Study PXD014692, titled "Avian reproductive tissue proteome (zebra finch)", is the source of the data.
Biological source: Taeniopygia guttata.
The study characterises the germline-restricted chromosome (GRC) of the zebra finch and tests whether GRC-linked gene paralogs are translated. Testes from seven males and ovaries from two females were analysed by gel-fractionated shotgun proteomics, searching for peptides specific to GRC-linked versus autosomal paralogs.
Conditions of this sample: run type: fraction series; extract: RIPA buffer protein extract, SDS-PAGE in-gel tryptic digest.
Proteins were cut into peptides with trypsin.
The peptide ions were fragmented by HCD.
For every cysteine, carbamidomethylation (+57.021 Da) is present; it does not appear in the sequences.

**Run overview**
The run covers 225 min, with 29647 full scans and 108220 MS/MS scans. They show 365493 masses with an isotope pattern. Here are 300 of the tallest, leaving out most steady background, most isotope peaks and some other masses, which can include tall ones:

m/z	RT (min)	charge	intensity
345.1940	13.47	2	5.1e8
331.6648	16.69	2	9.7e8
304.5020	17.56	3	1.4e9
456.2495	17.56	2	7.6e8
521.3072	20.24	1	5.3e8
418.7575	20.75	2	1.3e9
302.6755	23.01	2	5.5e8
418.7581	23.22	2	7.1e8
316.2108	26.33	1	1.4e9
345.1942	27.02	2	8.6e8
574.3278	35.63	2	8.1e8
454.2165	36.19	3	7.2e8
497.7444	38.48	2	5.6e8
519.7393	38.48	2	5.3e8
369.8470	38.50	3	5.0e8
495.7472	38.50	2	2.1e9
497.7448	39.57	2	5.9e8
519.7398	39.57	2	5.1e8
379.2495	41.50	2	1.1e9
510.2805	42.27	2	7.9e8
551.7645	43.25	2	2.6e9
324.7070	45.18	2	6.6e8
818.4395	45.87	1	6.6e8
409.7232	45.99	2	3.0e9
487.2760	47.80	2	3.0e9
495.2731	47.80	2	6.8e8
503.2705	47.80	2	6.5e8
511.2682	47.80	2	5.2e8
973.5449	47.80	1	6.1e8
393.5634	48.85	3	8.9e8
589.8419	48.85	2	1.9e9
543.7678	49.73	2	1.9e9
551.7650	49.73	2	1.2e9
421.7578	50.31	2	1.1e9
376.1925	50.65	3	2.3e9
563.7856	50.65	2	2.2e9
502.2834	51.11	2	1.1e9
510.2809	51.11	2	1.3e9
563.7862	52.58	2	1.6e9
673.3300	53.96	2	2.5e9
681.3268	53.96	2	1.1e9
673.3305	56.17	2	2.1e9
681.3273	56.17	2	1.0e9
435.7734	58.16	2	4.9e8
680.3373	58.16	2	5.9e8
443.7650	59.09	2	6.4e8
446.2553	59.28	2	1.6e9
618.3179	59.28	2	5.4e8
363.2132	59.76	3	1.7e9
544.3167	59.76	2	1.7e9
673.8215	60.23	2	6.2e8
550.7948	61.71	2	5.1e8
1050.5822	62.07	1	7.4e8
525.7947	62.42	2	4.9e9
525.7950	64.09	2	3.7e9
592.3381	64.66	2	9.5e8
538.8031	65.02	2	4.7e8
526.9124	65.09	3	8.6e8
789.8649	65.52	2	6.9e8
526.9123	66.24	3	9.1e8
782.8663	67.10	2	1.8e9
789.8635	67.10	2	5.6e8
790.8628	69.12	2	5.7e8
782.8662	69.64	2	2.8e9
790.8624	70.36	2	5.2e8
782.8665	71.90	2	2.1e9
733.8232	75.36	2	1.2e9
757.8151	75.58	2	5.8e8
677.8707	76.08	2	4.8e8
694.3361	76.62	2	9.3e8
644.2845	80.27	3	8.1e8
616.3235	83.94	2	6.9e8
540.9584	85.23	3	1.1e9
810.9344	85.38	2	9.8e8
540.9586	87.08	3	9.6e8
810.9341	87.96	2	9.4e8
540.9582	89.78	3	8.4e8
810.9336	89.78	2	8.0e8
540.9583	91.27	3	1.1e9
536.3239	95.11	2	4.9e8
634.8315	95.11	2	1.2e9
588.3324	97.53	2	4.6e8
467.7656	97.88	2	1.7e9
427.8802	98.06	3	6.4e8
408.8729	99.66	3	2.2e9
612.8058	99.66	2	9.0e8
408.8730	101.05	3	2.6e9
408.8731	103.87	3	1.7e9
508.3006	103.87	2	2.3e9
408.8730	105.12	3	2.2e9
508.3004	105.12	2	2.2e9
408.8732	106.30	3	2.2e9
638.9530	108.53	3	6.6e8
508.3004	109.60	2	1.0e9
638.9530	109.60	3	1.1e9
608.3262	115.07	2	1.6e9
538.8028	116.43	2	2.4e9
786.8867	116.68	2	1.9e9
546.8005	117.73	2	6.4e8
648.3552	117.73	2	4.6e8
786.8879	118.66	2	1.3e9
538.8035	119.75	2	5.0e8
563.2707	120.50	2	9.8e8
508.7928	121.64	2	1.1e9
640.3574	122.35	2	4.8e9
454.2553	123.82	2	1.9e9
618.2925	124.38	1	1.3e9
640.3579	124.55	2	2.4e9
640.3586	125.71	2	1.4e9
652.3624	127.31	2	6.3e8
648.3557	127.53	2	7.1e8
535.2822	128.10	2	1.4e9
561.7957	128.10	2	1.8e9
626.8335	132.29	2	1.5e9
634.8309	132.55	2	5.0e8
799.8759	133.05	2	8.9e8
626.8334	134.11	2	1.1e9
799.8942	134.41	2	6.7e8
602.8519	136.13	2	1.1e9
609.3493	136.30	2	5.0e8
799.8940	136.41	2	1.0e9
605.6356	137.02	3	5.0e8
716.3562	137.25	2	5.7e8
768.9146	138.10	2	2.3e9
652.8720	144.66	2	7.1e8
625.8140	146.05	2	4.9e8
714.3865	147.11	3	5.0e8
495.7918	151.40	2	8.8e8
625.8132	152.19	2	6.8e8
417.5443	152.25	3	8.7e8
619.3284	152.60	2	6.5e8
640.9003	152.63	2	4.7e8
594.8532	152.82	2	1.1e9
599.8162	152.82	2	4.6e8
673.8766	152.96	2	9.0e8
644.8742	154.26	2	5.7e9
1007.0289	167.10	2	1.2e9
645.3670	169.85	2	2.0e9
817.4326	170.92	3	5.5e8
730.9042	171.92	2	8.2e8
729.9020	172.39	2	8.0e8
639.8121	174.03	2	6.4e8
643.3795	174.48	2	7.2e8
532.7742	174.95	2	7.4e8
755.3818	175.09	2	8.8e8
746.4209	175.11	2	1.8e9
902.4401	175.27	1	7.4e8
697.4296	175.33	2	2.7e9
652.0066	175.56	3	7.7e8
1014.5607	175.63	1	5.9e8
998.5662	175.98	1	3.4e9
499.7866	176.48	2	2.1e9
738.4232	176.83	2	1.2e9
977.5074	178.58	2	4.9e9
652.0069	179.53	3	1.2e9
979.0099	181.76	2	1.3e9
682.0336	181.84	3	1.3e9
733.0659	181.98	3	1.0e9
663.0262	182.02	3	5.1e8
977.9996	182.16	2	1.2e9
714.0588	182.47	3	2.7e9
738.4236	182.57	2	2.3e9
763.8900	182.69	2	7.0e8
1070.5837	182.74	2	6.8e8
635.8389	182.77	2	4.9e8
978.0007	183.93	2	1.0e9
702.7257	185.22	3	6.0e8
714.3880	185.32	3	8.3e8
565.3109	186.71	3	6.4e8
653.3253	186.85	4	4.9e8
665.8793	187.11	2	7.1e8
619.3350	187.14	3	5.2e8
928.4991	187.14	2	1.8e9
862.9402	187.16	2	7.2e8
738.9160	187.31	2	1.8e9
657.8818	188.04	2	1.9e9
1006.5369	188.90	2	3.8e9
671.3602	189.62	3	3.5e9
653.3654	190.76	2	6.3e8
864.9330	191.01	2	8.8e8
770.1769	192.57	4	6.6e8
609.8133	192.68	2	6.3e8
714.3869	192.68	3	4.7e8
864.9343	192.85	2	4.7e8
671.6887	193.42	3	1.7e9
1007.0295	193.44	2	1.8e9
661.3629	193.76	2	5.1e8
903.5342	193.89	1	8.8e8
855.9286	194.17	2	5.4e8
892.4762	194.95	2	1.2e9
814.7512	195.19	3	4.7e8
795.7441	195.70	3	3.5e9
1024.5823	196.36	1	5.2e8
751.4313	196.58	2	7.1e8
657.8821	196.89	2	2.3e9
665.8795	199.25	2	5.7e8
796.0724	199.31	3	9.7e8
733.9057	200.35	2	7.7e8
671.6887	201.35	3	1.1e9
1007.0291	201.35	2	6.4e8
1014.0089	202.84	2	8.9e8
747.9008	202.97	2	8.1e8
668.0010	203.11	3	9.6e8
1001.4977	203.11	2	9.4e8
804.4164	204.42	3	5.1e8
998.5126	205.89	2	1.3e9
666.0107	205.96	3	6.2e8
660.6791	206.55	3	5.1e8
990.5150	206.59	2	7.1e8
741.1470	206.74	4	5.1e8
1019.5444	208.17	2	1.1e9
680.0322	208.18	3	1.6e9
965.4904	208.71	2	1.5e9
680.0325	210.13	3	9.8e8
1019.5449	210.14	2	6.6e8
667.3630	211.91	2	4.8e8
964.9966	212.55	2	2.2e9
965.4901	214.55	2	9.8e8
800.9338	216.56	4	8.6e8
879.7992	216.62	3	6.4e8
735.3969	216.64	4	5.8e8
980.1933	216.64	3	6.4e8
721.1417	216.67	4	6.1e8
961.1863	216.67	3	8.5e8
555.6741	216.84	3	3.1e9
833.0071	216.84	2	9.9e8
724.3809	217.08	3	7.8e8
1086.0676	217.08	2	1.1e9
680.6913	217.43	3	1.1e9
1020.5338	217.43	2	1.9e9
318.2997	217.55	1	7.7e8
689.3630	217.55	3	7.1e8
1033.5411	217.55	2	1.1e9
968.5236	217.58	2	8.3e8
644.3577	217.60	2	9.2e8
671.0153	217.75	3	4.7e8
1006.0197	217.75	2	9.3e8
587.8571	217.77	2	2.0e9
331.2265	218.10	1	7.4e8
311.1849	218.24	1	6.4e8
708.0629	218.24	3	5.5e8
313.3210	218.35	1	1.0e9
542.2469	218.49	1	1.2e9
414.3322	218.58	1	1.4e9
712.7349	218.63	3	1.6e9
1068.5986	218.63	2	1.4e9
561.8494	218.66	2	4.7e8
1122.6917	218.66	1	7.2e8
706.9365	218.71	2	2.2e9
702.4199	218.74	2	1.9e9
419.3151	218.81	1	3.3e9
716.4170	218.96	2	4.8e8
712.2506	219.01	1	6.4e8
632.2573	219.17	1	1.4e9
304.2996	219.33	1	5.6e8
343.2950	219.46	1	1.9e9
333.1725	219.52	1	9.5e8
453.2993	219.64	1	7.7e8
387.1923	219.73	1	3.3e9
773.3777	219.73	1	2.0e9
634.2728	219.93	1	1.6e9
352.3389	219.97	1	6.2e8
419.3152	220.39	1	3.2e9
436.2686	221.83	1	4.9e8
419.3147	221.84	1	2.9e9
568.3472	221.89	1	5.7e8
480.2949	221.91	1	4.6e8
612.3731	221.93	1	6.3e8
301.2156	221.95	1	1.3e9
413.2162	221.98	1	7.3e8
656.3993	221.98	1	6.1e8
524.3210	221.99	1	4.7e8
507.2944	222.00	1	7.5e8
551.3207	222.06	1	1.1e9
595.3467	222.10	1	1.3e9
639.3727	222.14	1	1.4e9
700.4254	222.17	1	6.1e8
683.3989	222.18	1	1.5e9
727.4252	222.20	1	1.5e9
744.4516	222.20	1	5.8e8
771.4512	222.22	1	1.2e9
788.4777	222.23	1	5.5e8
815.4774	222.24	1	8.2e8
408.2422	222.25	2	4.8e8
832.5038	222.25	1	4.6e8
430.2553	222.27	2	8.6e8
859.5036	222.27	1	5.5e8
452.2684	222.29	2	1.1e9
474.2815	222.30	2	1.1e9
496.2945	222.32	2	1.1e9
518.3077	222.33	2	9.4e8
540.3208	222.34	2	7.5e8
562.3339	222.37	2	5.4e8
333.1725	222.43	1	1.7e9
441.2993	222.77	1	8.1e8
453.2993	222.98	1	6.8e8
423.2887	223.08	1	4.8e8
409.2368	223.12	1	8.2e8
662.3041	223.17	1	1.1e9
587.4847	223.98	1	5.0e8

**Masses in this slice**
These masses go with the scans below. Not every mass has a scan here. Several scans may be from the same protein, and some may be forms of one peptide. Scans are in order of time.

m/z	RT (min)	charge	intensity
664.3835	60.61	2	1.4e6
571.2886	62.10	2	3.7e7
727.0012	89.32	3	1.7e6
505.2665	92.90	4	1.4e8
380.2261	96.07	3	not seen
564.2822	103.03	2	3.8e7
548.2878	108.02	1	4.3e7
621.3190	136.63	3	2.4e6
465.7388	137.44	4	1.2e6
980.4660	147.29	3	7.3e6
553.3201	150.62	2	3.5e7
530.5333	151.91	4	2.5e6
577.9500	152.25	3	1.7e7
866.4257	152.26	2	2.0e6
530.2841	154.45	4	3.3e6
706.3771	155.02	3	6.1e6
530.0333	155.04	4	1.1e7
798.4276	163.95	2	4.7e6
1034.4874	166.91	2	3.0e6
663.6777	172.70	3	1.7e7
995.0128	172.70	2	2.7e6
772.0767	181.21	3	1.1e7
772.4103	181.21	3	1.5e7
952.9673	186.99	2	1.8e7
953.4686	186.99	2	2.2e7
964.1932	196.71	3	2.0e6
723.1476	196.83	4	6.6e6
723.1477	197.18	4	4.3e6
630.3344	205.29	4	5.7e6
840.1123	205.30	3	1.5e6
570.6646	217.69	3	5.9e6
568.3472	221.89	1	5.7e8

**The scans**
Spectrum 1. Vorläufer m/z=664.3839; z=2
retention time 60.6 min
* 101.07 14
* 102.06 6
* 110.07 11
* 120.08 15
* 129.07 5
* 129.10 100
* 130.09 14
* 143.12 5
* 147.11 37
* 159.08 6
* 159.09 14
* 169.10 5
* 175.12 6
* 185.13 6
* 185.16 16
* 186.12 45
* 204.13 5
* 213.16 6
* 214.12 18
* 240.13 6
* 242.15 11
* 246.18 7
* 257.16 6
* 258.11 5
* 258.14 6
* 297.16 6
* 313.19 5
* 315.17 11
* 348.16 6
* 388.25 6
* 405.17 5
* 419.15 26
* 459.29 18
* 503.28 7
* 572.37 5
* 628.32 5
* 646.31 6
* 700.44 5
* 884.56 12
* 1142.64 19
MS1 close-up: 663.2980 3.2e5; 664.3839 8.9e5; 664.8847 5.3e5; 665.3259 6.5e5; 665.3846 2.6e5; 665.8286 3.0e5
Best match: GKEEALQLALQK
Certainty: 99%
Close rivals: none found
Source protein: Clusterin (A0A674HVQ4)
Ion assignments:
147.11	y1
388.25	y3
459.29	y4
572.37	y5
700.44	y6
884.56	y8
1142.64	y10
186.12	b2
315.17	b3
628.32	b6
129.10	y1-H2O
130.09	y1-NH3
257.16	y2-H2O
258.14	y2-NH3
169.10	b2-NH3
297.16	b3-H2O
313.19	internal-ALQ
101.07	immonium Q
102.06	immonium E

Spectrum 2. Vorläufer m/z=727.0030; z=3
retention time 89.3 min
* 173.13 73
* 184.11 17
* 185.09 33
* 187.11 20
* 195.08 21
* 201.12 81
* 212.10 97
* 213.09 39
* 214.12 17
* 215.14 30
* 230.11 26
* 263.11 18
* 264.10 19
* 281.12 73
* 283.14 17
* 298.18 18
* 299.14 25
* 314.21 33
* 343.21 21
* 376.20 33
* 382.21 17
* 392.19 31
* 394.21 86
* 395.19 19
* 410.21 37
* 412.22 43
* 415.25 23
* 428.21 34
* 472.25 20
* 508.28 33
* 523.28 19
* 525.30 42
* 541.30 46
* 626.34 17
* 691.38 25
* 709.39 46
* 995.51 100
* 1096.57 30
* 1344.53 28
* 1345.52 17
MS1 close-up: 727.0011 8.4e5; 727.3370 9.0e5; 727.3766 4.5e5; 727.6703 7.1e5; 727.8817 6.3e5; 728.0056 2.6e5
Best match: IPDPNAVKPDDWDEDEPAR
Certainty: 60%
Close rivals: none found
Source protein: Calmegin (CLGN, A0A674H5G8), if the peptide is right
Ion assignments:
343.21	y3
472.25	y4
1344.53	y11
298.18	a3

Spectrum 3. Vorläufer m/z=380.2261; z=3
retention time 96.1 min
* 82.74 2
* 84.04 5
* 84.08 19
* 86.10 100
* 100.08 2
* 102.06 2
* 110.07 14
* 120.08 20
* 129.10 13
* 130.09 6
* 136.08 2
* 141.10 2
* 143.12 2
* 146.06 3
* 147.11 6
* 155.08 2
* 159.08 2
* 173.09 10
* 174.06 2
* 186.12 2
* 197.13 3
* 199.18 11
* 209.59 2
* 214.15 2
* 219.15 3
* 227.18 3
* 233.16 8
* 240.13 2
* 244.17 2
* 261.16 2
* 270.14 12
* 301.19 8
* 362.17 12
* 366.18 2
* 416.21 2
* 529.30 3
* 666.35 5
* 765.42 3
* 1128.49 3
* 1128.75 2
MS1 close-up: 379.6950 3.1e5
Best match: ILFVHLDGPK
Certainty: 99%
Close rivals: none found
Source protein: Gluconokinase (IDNK, A0A674HJE3)
Ion assignments:
147.11	y1
244.17	y2
301.19	y3
416.21	y4
529.30	y5
666.35	y6
765.42	y7
227.18	b2
129.10	y1-H2O
130.09	y1-NH3
199.18	a2
155.08	internal-GP
233.16	internal-LF-CO
261.16	internal-LF
366.18	internal-HLD
84.08	immonium K-NH3
86.10	immonium L/I
110.07	immonium H
120.08	immonium F

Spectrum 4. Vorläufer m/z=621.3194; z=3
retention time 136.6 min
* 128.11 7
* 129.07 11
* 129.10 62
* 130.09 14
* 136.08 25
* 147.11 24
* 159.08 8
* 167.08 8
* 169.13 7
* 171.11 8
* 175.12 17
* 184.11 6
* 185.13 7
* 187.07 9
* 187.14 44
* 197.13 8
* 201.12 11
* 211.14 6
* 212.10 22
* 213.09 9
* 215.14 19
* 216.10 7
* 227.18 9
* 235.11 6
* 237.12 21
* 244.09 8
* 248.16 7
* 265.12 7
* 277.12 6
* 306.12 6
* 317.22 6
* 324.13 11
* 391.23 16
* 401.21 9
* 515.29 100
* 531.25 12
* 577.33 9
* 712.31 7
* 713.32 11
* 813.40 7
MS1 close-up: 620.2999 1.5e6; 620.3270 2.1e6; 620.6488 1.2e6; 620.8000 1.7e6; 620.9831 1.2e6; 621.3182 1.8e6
Best match: KIPNPDYFEDLHPFK isolated at M+2
Certainty: 55%
Close rivals: none found
Source protein: Calmegin (CLGN, A0A674H5G8), if the peptide is right
Ion assignments:
147.11	y1
391.23	y3
129.10	y1-H2O
130.09	y1-NH3
136.08	immonium Y

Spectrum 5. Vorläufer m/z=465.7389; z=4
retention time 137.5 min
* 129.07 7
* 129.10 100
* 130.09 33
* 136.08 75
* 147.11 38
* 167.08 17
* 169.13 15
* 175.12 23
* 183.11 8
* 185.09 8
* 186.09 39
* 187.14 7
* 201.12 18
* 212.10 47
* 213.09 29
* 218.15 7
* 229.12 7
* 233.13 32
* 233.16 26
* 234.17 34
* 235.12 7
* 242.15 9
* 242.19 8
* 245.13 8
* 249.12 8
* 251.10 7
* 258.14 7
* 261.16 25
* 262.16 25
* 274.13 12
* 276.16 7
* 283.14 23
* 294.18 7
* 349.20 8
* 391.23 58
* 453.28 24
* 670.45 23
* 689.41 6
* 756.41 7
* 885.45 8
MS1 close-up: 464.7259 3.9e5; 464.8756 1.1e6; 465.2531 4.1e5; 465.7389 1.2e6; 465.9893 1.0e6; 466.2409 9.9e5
Best match: KIPNPDYFEDLHPFK
Certainty: 99%
Close rivals: none found
Source protein: Calmegin (CLGN, A0A674H5G8)
Ion assignments:
147.11	y1
294.18	y2
391.23	y3
885.45	y7
242.19	b2
453.28	b4
129.10	y1-H2O
130.09	y1-NH3
136.08	immonium Y

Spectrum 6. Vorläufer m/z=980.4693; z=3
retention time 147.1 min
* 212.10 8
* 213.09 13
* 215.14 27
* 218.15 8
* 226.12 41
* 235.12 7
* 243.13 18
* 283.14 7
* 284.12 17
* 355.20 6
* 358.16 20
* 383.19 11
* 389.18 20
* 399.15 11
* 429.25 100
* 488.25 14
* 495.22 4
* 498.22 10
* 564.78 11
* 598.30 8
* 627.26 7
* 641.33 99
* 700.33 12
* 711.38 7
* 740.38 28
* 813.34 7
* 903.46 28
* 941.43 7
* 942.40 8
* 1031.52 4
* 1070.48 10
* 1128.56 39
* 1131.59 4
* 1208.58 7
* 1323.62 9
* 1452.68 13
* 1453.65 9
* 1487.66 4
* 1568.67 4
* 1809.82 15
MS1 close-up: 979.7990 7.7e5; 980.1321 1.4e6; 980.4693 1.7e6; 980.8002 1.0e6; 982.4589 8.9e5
Best match: IEDPDAVKPEGWLDDEPQYVPDPNAK isolated at M+2
Certainty: 90%
Close rivals: none found
Source protein: Calmegin (CLGN, A0A674H5G8)
Ion assignments:
218.15	y2
429.25	y4
641.33	y6
903.46	y8
1031.52	y9
1128.56	y10
564.78	y10²⁺
1487.66	y13
243.13	b2
358.16	b3
1809.82	b16
215.14	a2
212.10	internal-PN
213.09	internal-DP
226.12	internal-PQ
283.14	internal-PNA
284.12	internal-PDA
355.20	internal-KPE
383.19	internal-PDAV
389.18	internal-PQY
399.15	internal-DPDA
488.25	internal-PQYV
495.22	internal-PDPNA
700.33	internal-PQYVPD

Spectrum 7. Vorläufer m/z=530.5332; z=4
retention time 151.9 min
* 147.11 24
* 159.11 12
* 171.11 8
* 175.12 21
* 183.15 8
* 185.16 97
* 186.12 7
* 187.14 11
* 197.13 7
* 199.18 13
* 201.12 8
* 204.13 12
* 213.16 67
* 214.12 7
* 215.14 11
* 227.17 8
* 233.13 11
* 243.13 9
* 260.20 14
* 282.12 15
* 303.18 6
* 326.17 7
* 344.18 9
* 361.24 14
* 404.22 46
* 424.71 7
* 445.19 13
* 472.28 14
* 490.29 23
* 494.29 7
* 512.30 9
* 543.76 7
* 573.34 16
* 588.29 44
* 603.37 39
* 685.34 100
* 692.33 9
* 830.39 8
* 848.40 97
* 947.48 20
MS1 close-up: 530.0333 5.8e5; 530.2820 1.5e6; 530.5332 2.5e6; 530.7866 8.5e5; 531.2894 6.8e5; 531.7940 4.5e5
Best match: KVYIDSEHNVDTLLETLK isolated at M+2
Certainty: 85%
Close rivals: none found
Source protein: Copper transport protein ATOX1 (ATOX1, H0YR72)
Ion assignments:
147.11	y1
260.20	y2
361.24	y3
490.29	y4
603.37	y5
543.76	b9²⁺
472.28	y4-H2O
692.33	b12-H2O²⁺

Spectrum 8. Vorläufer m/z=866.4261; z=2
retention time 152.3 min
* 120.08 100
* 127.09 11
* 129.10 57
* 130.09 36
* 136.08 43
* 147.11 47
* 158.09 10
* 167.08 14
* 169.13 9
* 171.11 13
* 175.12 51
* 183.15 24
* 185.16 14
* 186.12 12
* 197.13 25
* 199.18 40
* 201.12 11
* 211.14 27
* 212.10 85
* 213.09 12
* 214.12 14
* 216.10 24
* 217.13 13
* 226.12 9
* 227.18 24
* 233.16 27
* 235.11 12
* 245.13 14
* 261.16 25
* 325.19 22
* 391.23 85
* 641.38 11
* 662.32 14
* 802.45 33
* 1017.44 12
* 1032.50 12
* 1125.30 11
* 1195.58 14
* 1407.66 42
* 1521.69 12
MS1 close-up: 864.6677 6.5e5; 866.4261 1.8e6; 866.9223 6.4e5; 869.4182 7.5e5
Against scan 5, the neutral mass is about 128.09 Da lighter. The peaks in common include scan 5's y1 and y3. Shifted by that mass: scan 5's b4 to 325.19 (b3 here).
Best match: IPNPDYFEDLHPFK
Certainty: 99%
Close rivals: none found
Source protein: Calmegin (CLGN, A0A674H5G8)
Ion assignments:
147.11	y1
391.23	y3
641.38	y5
1195.58	y9
1407.66	y11
1521.69	y12
211.14	b2
325.19	b3
129.10	y1-H2O
130.09	y1-NH3
183.15	a2
212.10	internal-PN
213.09	internal-PD
217.13	internal-PF-CO
245.13	internal-PF
120.08	immonium F
136.08	immonium Y

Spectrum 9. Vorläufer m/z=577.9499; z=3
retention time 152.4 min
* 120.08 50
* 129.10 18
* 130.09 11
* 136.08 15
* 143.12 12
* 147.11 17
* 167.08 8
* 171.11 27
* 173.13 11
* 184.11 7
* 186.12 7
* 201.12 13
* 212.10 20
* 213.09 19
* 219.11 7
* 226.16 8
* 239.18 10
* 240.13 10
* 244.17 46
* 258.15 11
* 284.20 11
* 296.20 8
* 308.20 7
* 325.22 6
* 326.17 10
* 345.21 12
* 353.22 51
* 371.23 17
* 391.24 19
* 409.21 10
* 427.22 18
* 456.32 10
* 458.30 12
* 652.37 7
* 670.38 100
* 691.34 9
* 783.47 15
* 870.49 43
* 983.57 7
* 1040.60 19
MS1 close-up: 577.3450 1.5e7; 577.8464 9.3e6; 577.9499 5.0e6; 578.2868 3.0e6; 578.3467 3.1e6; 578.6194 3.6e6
Best match: IPNPDYFEDLHPFK
Certainty: 55%
Close rivals: none found
Source protein: Calmegin (CLGN, A0A674H5G8), if the peptide is right
Ion assignments:
147.11	y1
391.24	y3
129.10	y1-H2O
130.09	y1-NH3
120.08	immonium F
136.08	immonium Y
Probably co-isolated: LGLSIPDLTPK (2+), giving b2 171.11, y2 244.17, b3 284.20, y3 345.21, b4 371.23, y4 458.30, y6 670.38, y7 783.47, y8 870.49, y9 983.57, y10 1040.60

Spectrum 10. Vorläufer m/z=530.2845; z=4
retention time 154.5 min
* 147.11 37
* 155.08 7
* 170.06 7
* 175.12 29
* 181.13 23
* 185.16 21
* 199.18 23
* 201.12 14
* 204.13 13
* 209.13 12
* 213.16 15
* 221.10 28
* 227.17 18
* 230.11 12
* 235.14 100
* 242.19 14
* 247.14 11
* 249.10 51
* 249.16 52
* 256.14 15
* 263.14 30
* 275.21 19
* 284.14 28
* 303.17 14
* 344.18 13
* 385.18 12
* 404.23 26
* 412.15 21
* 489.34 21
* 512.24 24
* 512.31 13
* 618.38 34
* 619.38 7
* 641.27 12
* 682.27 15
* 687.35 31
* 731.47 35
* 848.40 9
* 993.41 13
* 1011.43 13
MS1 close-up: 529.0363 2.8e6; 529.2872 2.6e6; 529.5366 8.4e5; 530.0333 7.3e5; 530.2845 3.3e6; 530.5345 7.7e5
Best match: VYIDSEHNVDTLLETLKK isolated at M+1
Certainty: 90%
Close rivals: none found
Source protein: Copper transport protein ATOX1 (ATOX1, H0YR72)
Ion assignments:
147.11	y1
275.21	y2
489.34	y4
618.38	y5
731.47	y6
263.14	b2
235.14	a2
344.18	internal-LET

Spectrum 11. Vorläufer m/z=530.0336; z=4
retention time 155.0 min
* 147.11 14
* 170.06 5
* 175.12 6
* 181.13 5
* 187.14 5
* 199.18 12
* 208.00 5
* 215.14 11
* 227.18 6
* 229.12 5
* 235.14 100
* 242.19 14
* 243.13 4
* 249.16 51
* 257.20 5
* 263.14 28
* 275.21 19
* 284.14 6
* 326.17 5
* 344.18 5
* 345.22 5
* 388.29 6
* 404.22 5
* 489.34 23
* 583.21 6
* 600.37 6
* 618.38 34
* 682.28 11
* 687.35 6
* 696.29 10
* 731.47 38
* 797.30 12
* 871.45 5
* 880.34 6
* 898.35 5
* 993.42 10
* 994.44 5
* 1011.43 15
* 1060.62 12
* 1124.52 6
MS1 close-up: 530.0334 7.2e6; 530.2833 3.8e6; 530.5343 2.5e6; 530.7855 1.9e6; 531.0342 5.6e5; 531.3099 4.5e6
Best match: VYIDSEHNVDTLLETLKK
Certainty: 99%
Close rivals: none found
Source protein: Copper transport protein ATOX1 (ATOX1, H0YR72)
Ion assignments:
147.11	y1
275.21	y2
388.29	y3
489.34	y4
618.38	y5
731.47	y6
1060.62	y9
871.45	y15²⁺
263.14	b2
257.20	y2-H2O
600.37	y5-H2O
235.14	a2
187.14	internal-TL-CO
199.18	internal-LL-CO
215.14	internal-TL
227.18	internal-LL
229.12	internal-ID
242.19	internal-LK
243.13	internal-LE
326.17	internal-LET-H2O
344.18	internal-LET

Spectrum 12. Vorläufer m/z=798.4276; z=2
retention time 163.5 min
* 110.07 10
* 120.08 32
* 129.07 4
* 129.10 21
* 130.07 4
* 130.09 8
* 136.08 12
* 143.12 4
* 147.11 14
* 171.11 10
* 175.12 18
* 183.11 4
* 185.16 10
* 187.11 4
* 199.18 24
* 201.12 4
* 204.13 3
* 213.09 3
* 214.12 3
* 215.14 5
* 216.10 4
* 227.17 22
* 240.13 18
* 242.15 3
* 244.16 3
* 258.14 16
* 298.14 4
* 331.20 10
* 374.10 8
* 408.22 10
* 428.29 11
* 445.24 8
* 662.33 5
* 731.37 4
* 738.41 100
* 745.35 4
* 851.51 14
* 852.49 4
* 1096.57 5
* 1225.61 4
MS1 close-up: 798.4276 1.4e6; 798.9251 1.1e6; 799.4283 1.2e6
Best match: GSLLENMIPPVNPSK
Certainty: 99%
Close rivals: none found
Source protein: Calmegin (CLGN, A0A674H5G8)
Ion assignments:
147.11	y1
331.20	y3
445.24	y4
738.41	y7
851.51	y8
1096.57	y10
1225.61	y11
258.14	b3
745.35	b7
129.10	y1-H2O
130.09	y1-NH3
240.13	b3-H2O
183.11	internal-SL-H2O
199.18	internal-LL-CO
201.12	internal-SL
214.12	internal-VN
227.17	internal-LL
408.22	internal-PPVN

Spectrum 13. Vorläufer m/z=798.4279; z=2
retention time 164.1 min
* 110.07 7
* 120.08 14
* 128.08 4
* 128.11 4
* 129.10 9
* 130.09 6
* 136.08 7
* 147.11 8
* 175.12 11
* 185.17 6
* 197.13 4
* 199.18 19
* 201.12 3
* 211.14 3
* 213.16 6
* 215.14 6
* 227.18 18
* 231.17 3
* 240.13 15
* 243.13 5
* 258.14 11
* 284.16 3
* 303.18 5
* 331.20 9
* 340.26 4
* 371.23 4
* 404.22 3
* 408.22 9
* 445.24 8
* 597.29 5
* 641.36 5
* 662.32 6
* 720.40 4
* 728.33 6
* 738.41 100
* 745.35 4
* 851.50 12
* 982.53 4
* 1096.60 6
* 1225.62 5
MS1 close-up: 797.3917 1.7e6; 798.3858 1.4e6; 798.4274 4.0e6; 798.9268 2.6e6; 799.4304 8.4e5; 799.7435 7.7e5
The same precursor as scan 12. Recurring here: scan 12's b3, b7, y1, y3, y4, y7, y8 and y11.
Best match: GSLLENMIPPVNPSK
Certainty: 99%
Close rivals: none found
Source protein: Calmegin (CLGN, A0A674H5G8)
Ion assignments:
147.11	y1
331.20	y3
445.24	y4
641.36	y6
738.41	y7
851.50	y8
982.53	y9
1225.62	y11
258.14	b3
371.23	b4
745.35	b7
129.10	y1-H2O
130.09	y1-NH3
720.40	y7-H2O
240.13	b3-H2O
597.29	b6-NH3
728.33	b7-NH3
197.13	internal-PV
199.18	internal-LL-CO
201.12	internal-SL
211.14	internal-IP
215.14	internal-LE-CO
227.18	internal-LL
243.13	internal-LE
408.22	internal-PPVN

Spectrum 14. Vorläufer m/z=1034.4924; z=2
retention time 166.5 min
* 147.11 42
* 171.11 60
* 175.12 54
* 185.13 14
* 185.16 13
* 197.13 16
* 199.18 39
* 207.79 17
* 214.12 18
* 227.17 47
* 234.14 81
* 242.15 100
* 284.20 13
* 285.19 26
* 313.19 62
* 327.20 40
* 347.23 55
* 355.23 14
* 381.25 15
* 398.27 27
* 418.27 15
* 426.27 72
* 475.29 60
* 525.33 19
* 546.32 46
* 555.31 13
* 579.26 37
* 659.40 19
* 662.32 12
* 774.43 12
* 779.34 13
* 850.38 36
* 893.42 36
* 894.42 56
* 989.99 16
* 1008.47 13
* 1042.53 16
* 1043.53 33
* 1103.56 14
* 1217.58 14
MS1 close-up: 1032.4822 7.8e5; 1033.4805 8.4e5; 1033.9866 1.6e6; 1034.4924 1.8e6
Best match: no peptide assigned

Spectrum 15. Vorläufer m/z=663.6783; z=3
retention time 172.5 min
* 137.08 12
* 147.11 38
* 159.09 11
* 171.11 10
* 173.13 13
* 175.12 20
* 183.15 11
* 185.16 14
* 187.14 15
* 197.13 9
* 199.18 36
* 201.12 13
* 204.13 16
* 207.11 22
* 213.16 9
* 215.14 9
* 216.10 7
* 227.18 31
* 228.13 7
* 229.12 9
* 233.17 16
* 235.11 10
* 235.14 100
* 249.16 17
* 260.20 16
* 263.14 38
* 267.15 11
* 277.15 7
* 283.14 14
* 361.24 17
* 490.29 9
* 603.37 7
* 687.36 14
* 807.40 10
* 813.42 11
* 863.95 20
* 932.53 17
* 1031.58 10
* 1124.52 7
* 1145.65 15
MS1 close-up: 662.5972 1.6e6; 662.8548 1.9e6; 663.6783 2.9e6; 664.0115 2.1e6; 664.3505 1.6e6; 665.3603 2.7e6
Compared with scan 11, this peptide measures about 128.09 Da lighter. Shared peaks include that scan's b2 and y1. Moved by the same mass: scan 11's y3 to 260.20 (y2 here), y4 to 361.24 (y3 here), y5 to 490.29 (y4 here), y6 to 603.37 (y5 here), y9 to 932.53 (y8 here).
Best match: VYIDSEHNVDTLLETLK
Certainty: 99%
Close rivals: none found
Source protein: Copper transport protein ATOX1 (ATOX1, H0YR72)
Ion assignments:
147.11	y1
260.20	y2
361.24	y3
490.29	y4
603.37	y5
932.53	y8
1031.58	y9
1145.65	y10
807.40	y14²⁺
863.95	y15²⁺
263.14	b2
235.14	a2
187.14	internal-TL-CO
197.13	internal-TL-H2O
199.18	internal-LL-CO
201.12	internal-ID-CO
215.14	internal-TL
227.18	internal-LL
229.12	internal-ID
249.16	internal-YI-CO
277.15	internal-YI

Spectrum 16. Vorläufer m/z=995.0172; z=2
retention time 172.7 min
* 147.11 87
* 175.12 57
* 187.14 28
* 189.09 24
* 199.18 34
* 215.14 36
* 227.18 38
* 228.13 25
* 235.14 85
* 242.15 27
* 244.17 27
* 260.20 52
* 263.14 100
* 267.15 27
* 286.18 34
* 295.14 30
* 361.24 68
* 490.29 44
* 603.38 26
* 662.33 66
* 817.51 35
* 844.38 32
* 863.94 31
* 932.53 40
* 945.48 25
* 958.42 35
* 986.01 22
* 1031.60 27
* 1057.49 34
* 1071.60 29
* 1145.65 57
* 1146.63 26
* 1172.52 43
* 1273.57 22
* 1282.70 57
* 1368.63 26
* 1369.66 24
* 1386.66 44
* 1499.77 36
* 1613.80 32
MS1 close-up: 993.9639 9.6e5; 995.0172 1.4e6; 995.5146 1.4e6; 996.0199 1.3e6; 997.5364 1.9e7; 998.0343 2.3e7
The same neutral mass as scan 15, at another charge and at about the same time. Recurring here: that scan's y2, y3, y4, y5, y8, y9, y10 and y15²⁺.
Best match: VYIDSEHNVDTLLETLK
Certainty: 99%
Close rivals: none found
Source protein: Copper transport protein ATOX1 (ATOX1, H0YR72)
Ion assignments:
147.11	y1
260.20	y2
361.24	y3
490.29	y4
603.38	y5
817.51	y7
932.53	y8
1031.60	y9
1145.65	y10
1282.70	y11
1613.80	y14
863.94	y15²⁺
945.48	y16²⁺
263.14	b2
844.38	b7
958.42	b8
1057.49	b9
1172.52	b10
1273.57	b11
1386.66	b12
1368.63	b12-H2O
235.14	a2
986.01	precursor-H2O²⁺
187.14	internal-TL-CO
199.18	internal-LL-CO
215.14	internal-TL
227.18	internal-LL

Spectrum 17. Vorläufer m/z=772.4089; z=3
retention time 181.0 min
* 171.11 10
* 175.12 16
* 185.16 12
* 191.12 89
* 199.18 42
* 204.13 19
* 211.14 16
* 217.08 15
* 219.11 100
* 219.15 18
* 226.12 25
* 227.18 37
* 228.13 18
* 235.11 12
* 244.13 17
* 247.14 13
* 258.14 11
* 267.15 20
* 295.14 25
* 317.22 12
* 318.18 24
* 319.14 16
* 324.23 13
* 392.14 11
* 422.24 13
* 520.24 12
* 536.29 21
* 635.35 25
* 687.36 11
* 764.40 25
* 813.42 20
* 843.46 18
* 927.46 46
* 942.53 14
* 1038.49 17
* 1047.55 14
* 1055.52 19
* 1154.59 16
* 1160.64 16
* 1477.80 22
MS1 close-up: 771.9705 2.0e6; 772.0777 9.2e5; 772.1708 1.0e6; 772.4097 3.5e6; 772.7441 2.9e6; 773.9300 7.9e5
Best match: AFVFEDKPLIVQYEVNFQK isolated at M+1
Certainty: 99%
Close rivals: none found
Source protein: Calmegin (CLGN, A0A674H5G8)
Ion assignments:
422.24	y3
536.29	y4
635.35	y5
764.40	y6
927.46	y7
1055.52	y8
1154.59	y9
1477.80	y12
219.11	b2
318.18	b3
1047.55	b9
1160.64	b10
258.14	y2-NH3
1038.49	y8-NH3
191.12	a2
199.18	internal-LI-CO
211.14	internal-PL
219.15	internal-FV-CO
227.18	internal-LI
228.13	internal-VQ
244.13	internal-DK
247.14	internal-FV
324.23	internal-PLI
520.24	internal-FEDK

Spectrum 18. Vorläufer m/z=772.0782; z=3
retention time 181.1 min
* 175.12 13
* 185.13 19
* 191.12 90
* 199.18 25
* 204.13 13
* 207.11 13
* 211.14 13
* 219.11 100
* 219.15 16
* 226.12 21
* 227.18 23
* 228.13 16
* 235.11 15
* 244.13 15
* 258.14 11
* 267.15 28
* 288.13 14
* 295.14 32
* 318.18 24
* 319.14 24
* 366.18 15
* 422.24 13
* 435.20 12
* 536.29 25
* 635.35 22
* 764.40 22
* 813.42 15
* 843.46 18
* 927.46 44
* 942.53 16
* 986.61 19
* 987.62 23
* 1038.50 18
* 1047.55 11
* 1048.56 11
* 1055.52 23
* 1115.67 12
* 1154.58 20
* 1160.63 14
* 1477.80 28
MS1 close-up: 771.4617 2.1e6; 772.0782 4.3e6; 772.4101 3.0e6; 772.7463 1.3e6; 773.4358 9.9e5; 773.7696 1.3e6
Best match: AFVFEDKPLIVQYEVNFQK
Certainty: 99%
Close rivals: none found
Source protein: Calmegin (CLGN, A0A674H5G8)
Ion assignments:
422.24	y3
536.29	y4
635.35	y5
764.40	y6
927.46	y7
1055.52	y8
1154.58	y9
1477.80	y12
1048.56	y17²⁺
219.11	b2
318.18	b3
1047.55	b9
1160.63	b10
258.14	y2-NH3
1038.50	y8-NH3
191.12	a2
199.18	internal-LI-CO
211.14	internal-PL
227.18	internal-LI
228.13	internal-VQ
244.13	internal-DK

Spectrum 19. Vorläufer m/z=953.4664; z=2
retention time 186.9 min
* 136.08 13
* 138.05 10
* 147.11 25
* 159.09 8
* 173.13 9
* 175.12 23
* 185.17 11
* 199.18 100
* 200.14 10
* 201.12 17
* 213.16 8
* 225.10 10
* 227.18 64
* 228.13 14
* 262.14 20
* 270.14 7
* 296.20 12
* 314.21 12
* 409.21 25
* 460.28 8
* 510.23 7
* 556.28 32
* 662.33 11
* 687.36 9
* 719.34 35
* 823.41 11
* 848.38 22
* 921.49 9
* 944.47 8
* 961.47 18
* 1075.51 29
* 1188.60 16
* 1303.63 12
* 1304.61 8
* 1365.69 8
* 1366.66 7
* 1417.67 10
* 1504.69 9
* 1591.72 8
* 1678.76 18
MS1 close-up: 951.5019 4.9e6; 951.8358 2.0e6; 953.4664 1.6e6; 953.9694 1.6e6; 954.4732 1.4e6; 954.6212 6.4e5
Best match: LLSSSNDLNLEYFFDK isolated at M+1
Certainty: 99%
Close rivals: none found
Source protein: Calmegin (CLGN, A0A674H5G8)
Ion assignments:
147.11	y1
262.14	y2
409.21	y3
556.28	y4
719.34	y5
848.38	y6
961.47	y7
1075.51	y8
1188.60	y9
1417.67	y11
1504.69	y12
1591.72	y13
1678.76	y14
227.18	b2
314.21	b3
944.47	b9
296.20	b3-H2O
199.18	a2
173.13	internal-LS-CO
200.14	internal-LN-CO
201.12	internal-LS
228.13	internal-LN
136.08	immonium Y

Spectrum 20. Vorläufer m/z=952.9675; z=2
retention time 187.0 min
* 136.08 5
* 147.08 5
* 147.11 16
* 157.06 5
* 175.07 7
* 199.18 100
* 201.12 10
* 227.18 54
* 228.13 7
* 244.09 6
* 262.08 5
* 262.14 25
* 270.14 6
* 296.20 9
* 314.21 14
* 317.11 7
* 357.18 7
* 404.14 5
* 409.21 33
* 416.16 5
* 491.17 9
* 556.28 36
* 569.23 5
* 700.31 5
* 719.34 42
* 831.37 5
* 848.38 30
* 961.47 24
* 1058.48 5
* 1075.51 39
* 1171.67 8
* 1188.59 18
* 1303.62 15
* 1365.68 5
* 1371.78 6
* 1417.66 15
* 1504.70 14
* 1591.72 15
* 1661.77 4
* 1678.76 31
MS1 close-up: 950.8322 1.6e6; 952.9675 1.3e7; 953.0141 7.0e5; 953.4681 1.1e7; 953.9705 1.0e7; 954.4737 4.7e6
Best match: LLSSSNDLNLEYFFDK
Certainty: 99%
Close rivals: none found
Source protein: Calmegin (CLGN, A0A674H5G8)
Ion assignments:
147.11	y1
262.14	y2
409.21	y3
556.28	y4
719.34	y5
848.38	y6
961.47	y7
1075.51	y8
1188.59	y9
1303.62	y10
1417.66	y11
1504.70	y12
1591.72	y13
1678.76	y14
227.18	b2
314.21	b3
1058.48	y8-NH3
831.37	y14-NH3²⁺
296.20	b3-H2O
700.31	b7-NH3
199.18	a2
147.08	internal-SS-CO
157.06	internal-SS-H2O
175.07	internal-SS
201.12	internal-LS
228.13	internal-LN
317.11	internal-SND
357.18	internal-NLE
404.14	internal-SSND
136.08	immonium Y

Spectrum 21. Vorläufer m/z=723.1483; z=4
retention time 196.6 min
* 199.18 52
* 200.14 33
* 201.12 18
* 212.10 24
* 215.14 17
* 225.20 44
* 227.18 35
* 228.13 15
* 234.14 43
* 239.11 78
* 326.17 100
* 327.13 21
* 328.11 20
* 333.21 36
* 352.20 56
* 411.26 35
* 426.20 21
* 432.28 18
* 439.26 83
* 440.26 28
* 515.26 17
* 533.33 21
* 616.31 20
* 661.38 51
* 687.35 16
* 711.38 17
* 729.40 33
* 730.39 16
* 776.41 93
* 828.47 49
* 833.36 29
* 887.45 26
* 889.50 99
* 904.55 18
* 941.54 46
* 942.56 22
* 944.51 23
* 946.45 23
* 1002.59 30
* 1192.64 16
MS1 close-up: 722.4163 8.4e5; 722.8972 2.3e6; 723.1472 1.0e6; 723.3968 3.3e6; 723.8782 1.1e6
Best match: THLYTLVLKPDDTFEILIDQTVVSK isolated at M+1
Certainty: 99%
Close rivals: none found
Source protein: Calmegin (CLGN, A0A674H5G8)
Ion assignments:
234.14	y2
333.21	y3
432.28	y4
533.33	y5
661.38	y6
776.41	y7
889.50	y8
1002.59	y9
239.11	b2
352.20	b3
515.26	b4
616.31	b5
729.40	b6
828.47	b7
941.54	b8
887.45	b15²⁺
711.38	b6-H2O
199.18	internal-IL-CO
201.12	internal-TV
215.14	internal-TL
227.18	internal-IL
328.11	internal-PDD

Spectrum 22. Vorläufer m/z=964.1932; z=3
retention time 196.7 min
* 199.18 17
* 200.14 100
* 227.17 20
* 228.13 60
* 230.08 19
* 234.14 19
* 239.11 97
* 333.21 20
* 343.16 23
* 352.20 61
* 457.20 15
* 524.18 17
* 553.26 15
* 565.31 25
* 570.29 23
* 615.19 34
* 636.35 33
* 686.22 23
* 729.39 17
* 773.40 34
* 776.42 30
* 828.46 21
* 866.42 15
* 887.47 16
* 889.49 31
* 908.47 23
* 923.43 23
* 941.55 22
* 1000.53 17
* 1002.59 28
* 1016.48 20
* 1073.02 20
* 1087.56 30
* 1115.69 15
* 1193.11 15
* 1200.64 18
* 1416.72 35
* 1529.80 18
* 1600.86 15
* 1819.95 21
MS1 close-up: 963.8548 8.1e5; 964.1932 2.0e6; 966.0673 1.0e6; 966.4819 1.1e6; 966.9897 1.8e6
Best match: THLYTLVLKPDDTFEILIDQTVVSK isolated at M+2
Certainty: 99%
Close rivals: none found
Source protein: Calmegin (CLGN, A0A674H5G8)
Ion assignments:
234.14	y2
333.21	y3
776.42	y7
889.49	y8
1002.59	y9
1115.69	y10
1819.95	y16
239.11	b2
352.20	b3
729.39	b6
828.46	b7
941.55	b8
887.47	b15²⁺
1000.53	b17²⁺

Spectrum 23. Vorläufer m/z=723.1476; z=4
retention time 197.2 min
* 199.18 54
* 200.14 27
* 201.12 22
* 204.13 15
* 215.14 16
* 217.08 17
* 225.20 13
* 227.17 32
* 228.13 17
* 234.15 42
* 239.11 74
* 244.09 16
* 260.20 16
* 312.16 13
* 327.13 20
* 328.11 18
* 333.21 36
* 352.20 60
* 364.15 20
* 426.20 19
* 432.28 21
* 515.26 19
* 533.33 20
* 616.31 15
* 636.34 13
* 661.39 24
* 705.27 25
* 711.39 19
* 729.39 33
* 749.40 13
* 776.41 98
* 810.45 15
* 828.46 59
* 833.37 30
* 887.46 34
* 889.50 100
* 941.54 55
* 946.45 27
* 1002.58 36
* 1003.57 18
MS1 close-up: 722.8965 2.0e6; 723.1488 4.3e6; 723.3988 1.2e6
Best match: THLYTLVLKPDDTFEILIDQTVVSK isolated at M+1
Certainty: 99%
Close rivals: none found
Source protein: Calmegin (CLGN, A0A674H5G8)
Ion assignments:
234.15	y2
333.21	y3
432.28	y4
533.33	y5
661.39	y6
776.41	y7
889.50	y8
1002.58	y9
239.11	b2
352.20	b3
515.26	b4
616.31	b5
729.39	b6
828.46	b7
941.54	b8
749.40	b13²⁺
887.46	b15²⁺
810.45	b7-H2O
199.18	internal-IL-CO
201.12	internal-TV
215.14	internal-TL
217.08	internal-DT
227.17	internal-IL
244.09	internal-DQ
328.11	internal-PDD
364.15	internal-DTF

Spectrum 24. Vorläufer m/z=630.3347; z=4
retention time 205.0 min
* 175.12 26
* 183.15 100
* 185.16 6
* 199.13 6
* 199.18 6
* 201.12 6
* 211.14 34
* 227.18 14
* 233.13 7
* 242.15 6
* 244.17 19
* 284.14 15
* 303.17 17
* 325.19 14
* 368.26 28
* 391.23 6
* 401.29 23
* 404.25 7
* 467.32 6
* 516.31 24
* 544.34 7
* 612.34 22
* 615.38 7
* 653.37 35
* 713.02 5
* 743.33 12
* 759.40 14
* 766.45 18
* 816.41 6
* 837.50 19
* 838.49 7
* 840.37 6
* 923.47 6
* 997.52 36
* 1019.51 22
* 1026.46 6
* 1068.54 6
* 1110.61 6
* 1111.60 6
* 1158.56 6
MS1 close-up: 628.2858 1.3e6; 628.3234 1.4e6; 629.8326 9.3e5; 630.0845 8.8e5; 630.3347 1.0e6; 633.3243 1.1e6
Best match: GIPLNDEDRIPWLCALHDILR isolated at M+2
Certainty: 90%
Close rivals: none found
Source protein: Gluconokinase (IDNK, A0A674HJE3)
Ion assignments:
175.12	y1
401.29	y3
516.31	y4
653.37	y5
766.45	y6
837.50	y7
997.52	y8
1110.61	y9
1068.54	y17²⁺
923.47	b16-H2O²⁺
325.19	internal-PLN

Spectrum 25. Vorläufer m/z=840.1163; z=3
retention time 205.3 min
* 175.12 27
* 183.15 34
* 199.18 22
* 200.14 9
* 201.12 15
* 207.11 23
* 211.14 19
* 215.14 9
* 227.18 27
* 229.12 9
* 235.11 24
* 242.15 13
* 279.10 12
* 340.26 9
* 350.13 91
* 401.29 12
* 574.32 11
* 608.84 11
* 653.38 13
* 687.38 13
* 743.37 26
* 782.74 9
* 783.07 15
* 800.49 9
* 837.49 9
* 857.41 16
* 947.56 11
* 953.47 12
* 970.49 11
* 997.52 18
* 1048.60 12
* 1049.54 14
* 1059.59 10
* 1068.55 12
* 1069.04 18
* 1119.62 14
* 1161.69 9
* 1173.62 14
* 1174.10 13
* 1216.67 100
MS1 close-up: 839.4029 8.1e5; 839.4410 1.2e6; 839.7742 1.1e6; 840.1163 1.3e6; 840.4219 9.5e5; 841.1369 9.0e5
Best match: GIPLNDEDRIPWLCALHDILR isolated at M+2
Certainty: 80%
Close rivals: GIPLN[Deamidated]DEDRIPWLCALHDILR isolated at M+1 - 10%
Deamidation and a 13C precursor both add about 1 Da.
Source protein: Gluconokinase (IDNK, A0A674HJE3)
Ion assignments, assuming the first:
175.12	y1
401.29	y3
653.38	y5
837.49	y7
997.52	y8
1068.55	y17²⁺
1173.62	y19²⁺
782.74	y19³⁺
783.07	y19³⁺ isotope

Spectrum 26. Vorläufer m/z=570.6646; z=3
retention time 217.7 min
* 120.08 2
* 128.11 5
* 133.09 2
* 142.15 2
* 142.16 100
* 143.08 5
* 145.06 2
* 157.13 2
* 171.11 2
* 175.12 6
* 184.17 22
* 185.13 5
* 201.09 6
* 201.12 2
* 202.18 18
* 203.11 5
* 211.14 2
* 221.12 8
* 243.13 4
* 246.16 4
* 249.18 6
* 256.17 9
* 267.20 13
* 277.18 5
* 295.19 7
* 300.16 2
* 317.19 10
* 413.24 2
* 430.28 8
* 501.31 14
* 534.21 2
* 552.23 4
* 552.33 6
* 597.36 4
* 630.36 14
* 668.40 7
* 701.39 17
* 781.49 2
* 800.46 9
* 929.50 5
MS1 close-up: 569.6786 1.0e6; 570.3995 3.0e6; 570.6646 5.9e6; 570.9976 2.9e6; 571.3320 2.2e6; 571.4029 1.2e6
Best match: AALLEVALEVAEAIAAR
Certainty: 99%
Close rivals: none found
Source protein: Delta(3,5)-Delta(2,4)-dienoyl-CoA isomerase, mitochondrial-like (A0A674H5F4)
Ion assignments:
175.12	y1
246.16	y2
317.19	y3
430.28	y4
501.31	y5
630.36	y6
701.39	y7
800.46	y8
929.50	y9
143.08	b2
256.17	b3
597.36	b6
668.40	b7
781.49	b8
300.16	internal-EVA
413.24	internal-LEVA

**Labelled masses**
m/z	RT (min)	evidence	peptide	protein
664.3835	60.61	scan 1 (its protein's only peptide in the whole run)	GKEEALQLALQK	Clusterin (A0A674HVQ4) (rests on one peptide)
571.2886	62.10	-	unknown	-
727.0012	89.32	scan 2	IPDPNAVKPDDWDEDEPAR (uncertain)	CLGN, if the peptide is right
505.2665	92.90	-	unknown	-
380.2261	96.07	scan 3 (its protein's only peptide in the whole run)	ILFVHLDGPK	IDNK (rests on one peptide)
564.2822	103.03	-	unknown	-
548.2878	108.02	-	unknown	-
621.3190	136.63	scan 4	KIPNPDYFEDLHPFK isolated at M+2 (uncertain)	CLGN, if the peptide is right
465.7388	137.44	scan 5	KIPNPDYFEDLHPFK	CLGN
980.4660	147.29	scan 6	IEDPDAVKPEGWLDDEPQYVPDPNAK isolated at M+2	CLGN
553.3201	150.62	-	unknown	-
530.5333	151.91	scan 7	KVYIDSEHNVDTLLETLK isolated at M+2	ATOX1
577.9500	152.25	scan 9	IPNPDYFEDLHPFK (uncertain)	CLGN, if the peptide is right
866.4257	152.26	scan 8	IPNPDYFEDLHPFK	CLGN
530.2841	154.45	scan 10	VYIDSEHNVDTLLETLKK isolated at M+1	ATOX1
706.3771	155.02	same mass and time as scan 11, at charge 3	VYIDSEHNVDTLLETLKK	ATOX1
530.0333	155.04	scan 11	VYIDSEHNVDTLLETLKK	ATOX1
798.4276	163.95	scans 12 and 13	GSLLENMIPPVNPSK	CLGN
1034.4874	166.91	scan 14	unknown	-
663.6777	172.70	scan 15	VYIDSEHNVDTLLETLK	ATOX1
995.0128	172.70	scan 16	VYIDSEHNVDTLLETLK	ATOX1
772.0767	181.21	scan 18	AFVFEDKPLIVQYEVNFQK	CLGN
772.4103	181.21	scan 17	AFVFEDKPLIVQYEVNFQK isolated at M+1	CLGN
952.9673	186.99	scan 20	LLSSSNDLNLEYFFDK	CLGN
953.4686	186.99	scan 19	LLSSSNDLNLEYFFDK isolated at M+1	CLGN
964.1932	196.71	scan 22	THLYTLVLKPDDTFEILIDQTVVSK isolated at M+2	CLGN
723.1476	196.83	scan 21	THLYTLVLKPDDTFEILIDQTVVSK isolated at M+1	CLGN
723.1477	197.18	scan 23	THLYTLVLKPDDTFEILIDQTVVSK isolated at M+1	CLGN
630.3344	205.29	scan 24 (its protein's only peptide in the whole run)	GIPLNDEDRIPWLCALHDILR isolated at M+2	IDNK (rests on one peptide)
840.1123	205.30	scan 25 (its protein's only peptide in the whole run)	GIPLNDEDRIPWLCALHDILR isolated at M+2 (uncertain)	IDNK (rests on one peptide)
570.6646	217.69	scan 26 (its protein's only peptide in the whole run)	AALLEVALEVAEAIAAR	Delta(3,5)-Delta(2,4)-dienoyl-CoA isomerase, mitochondrial-like (A0A674H5F4) (rests on one peptide)
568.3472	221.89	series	probably a PEG-type polymer or detergent, in a series with steps of C2H4O	-

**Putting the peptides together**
- Scans 3, 24 and 25: 2 peptides of Gluconokinase (IDNK, A0A674HJE3). These scans cover residues 47-67 and 114-123 of its 187 residues.
- Scans 5, 6, 8, 12, 13, 17, 18, 19, 20, 21, 22 and 23: 7 peptides of Calmegin (CLGN, A0A674H5G8). These scans cover residues 664-682, 693-708, 761-800, 838-863 and 927-941 of its 1183 residues. Scans 2, 4 and 9 may belong here too.
- Scans 7, 10, 11, 15 and 16: 3 peptides of Copper transport protein ATOX1 (ATOX1, H0YR72). These scans cover residues 198-216 of its 230 residues.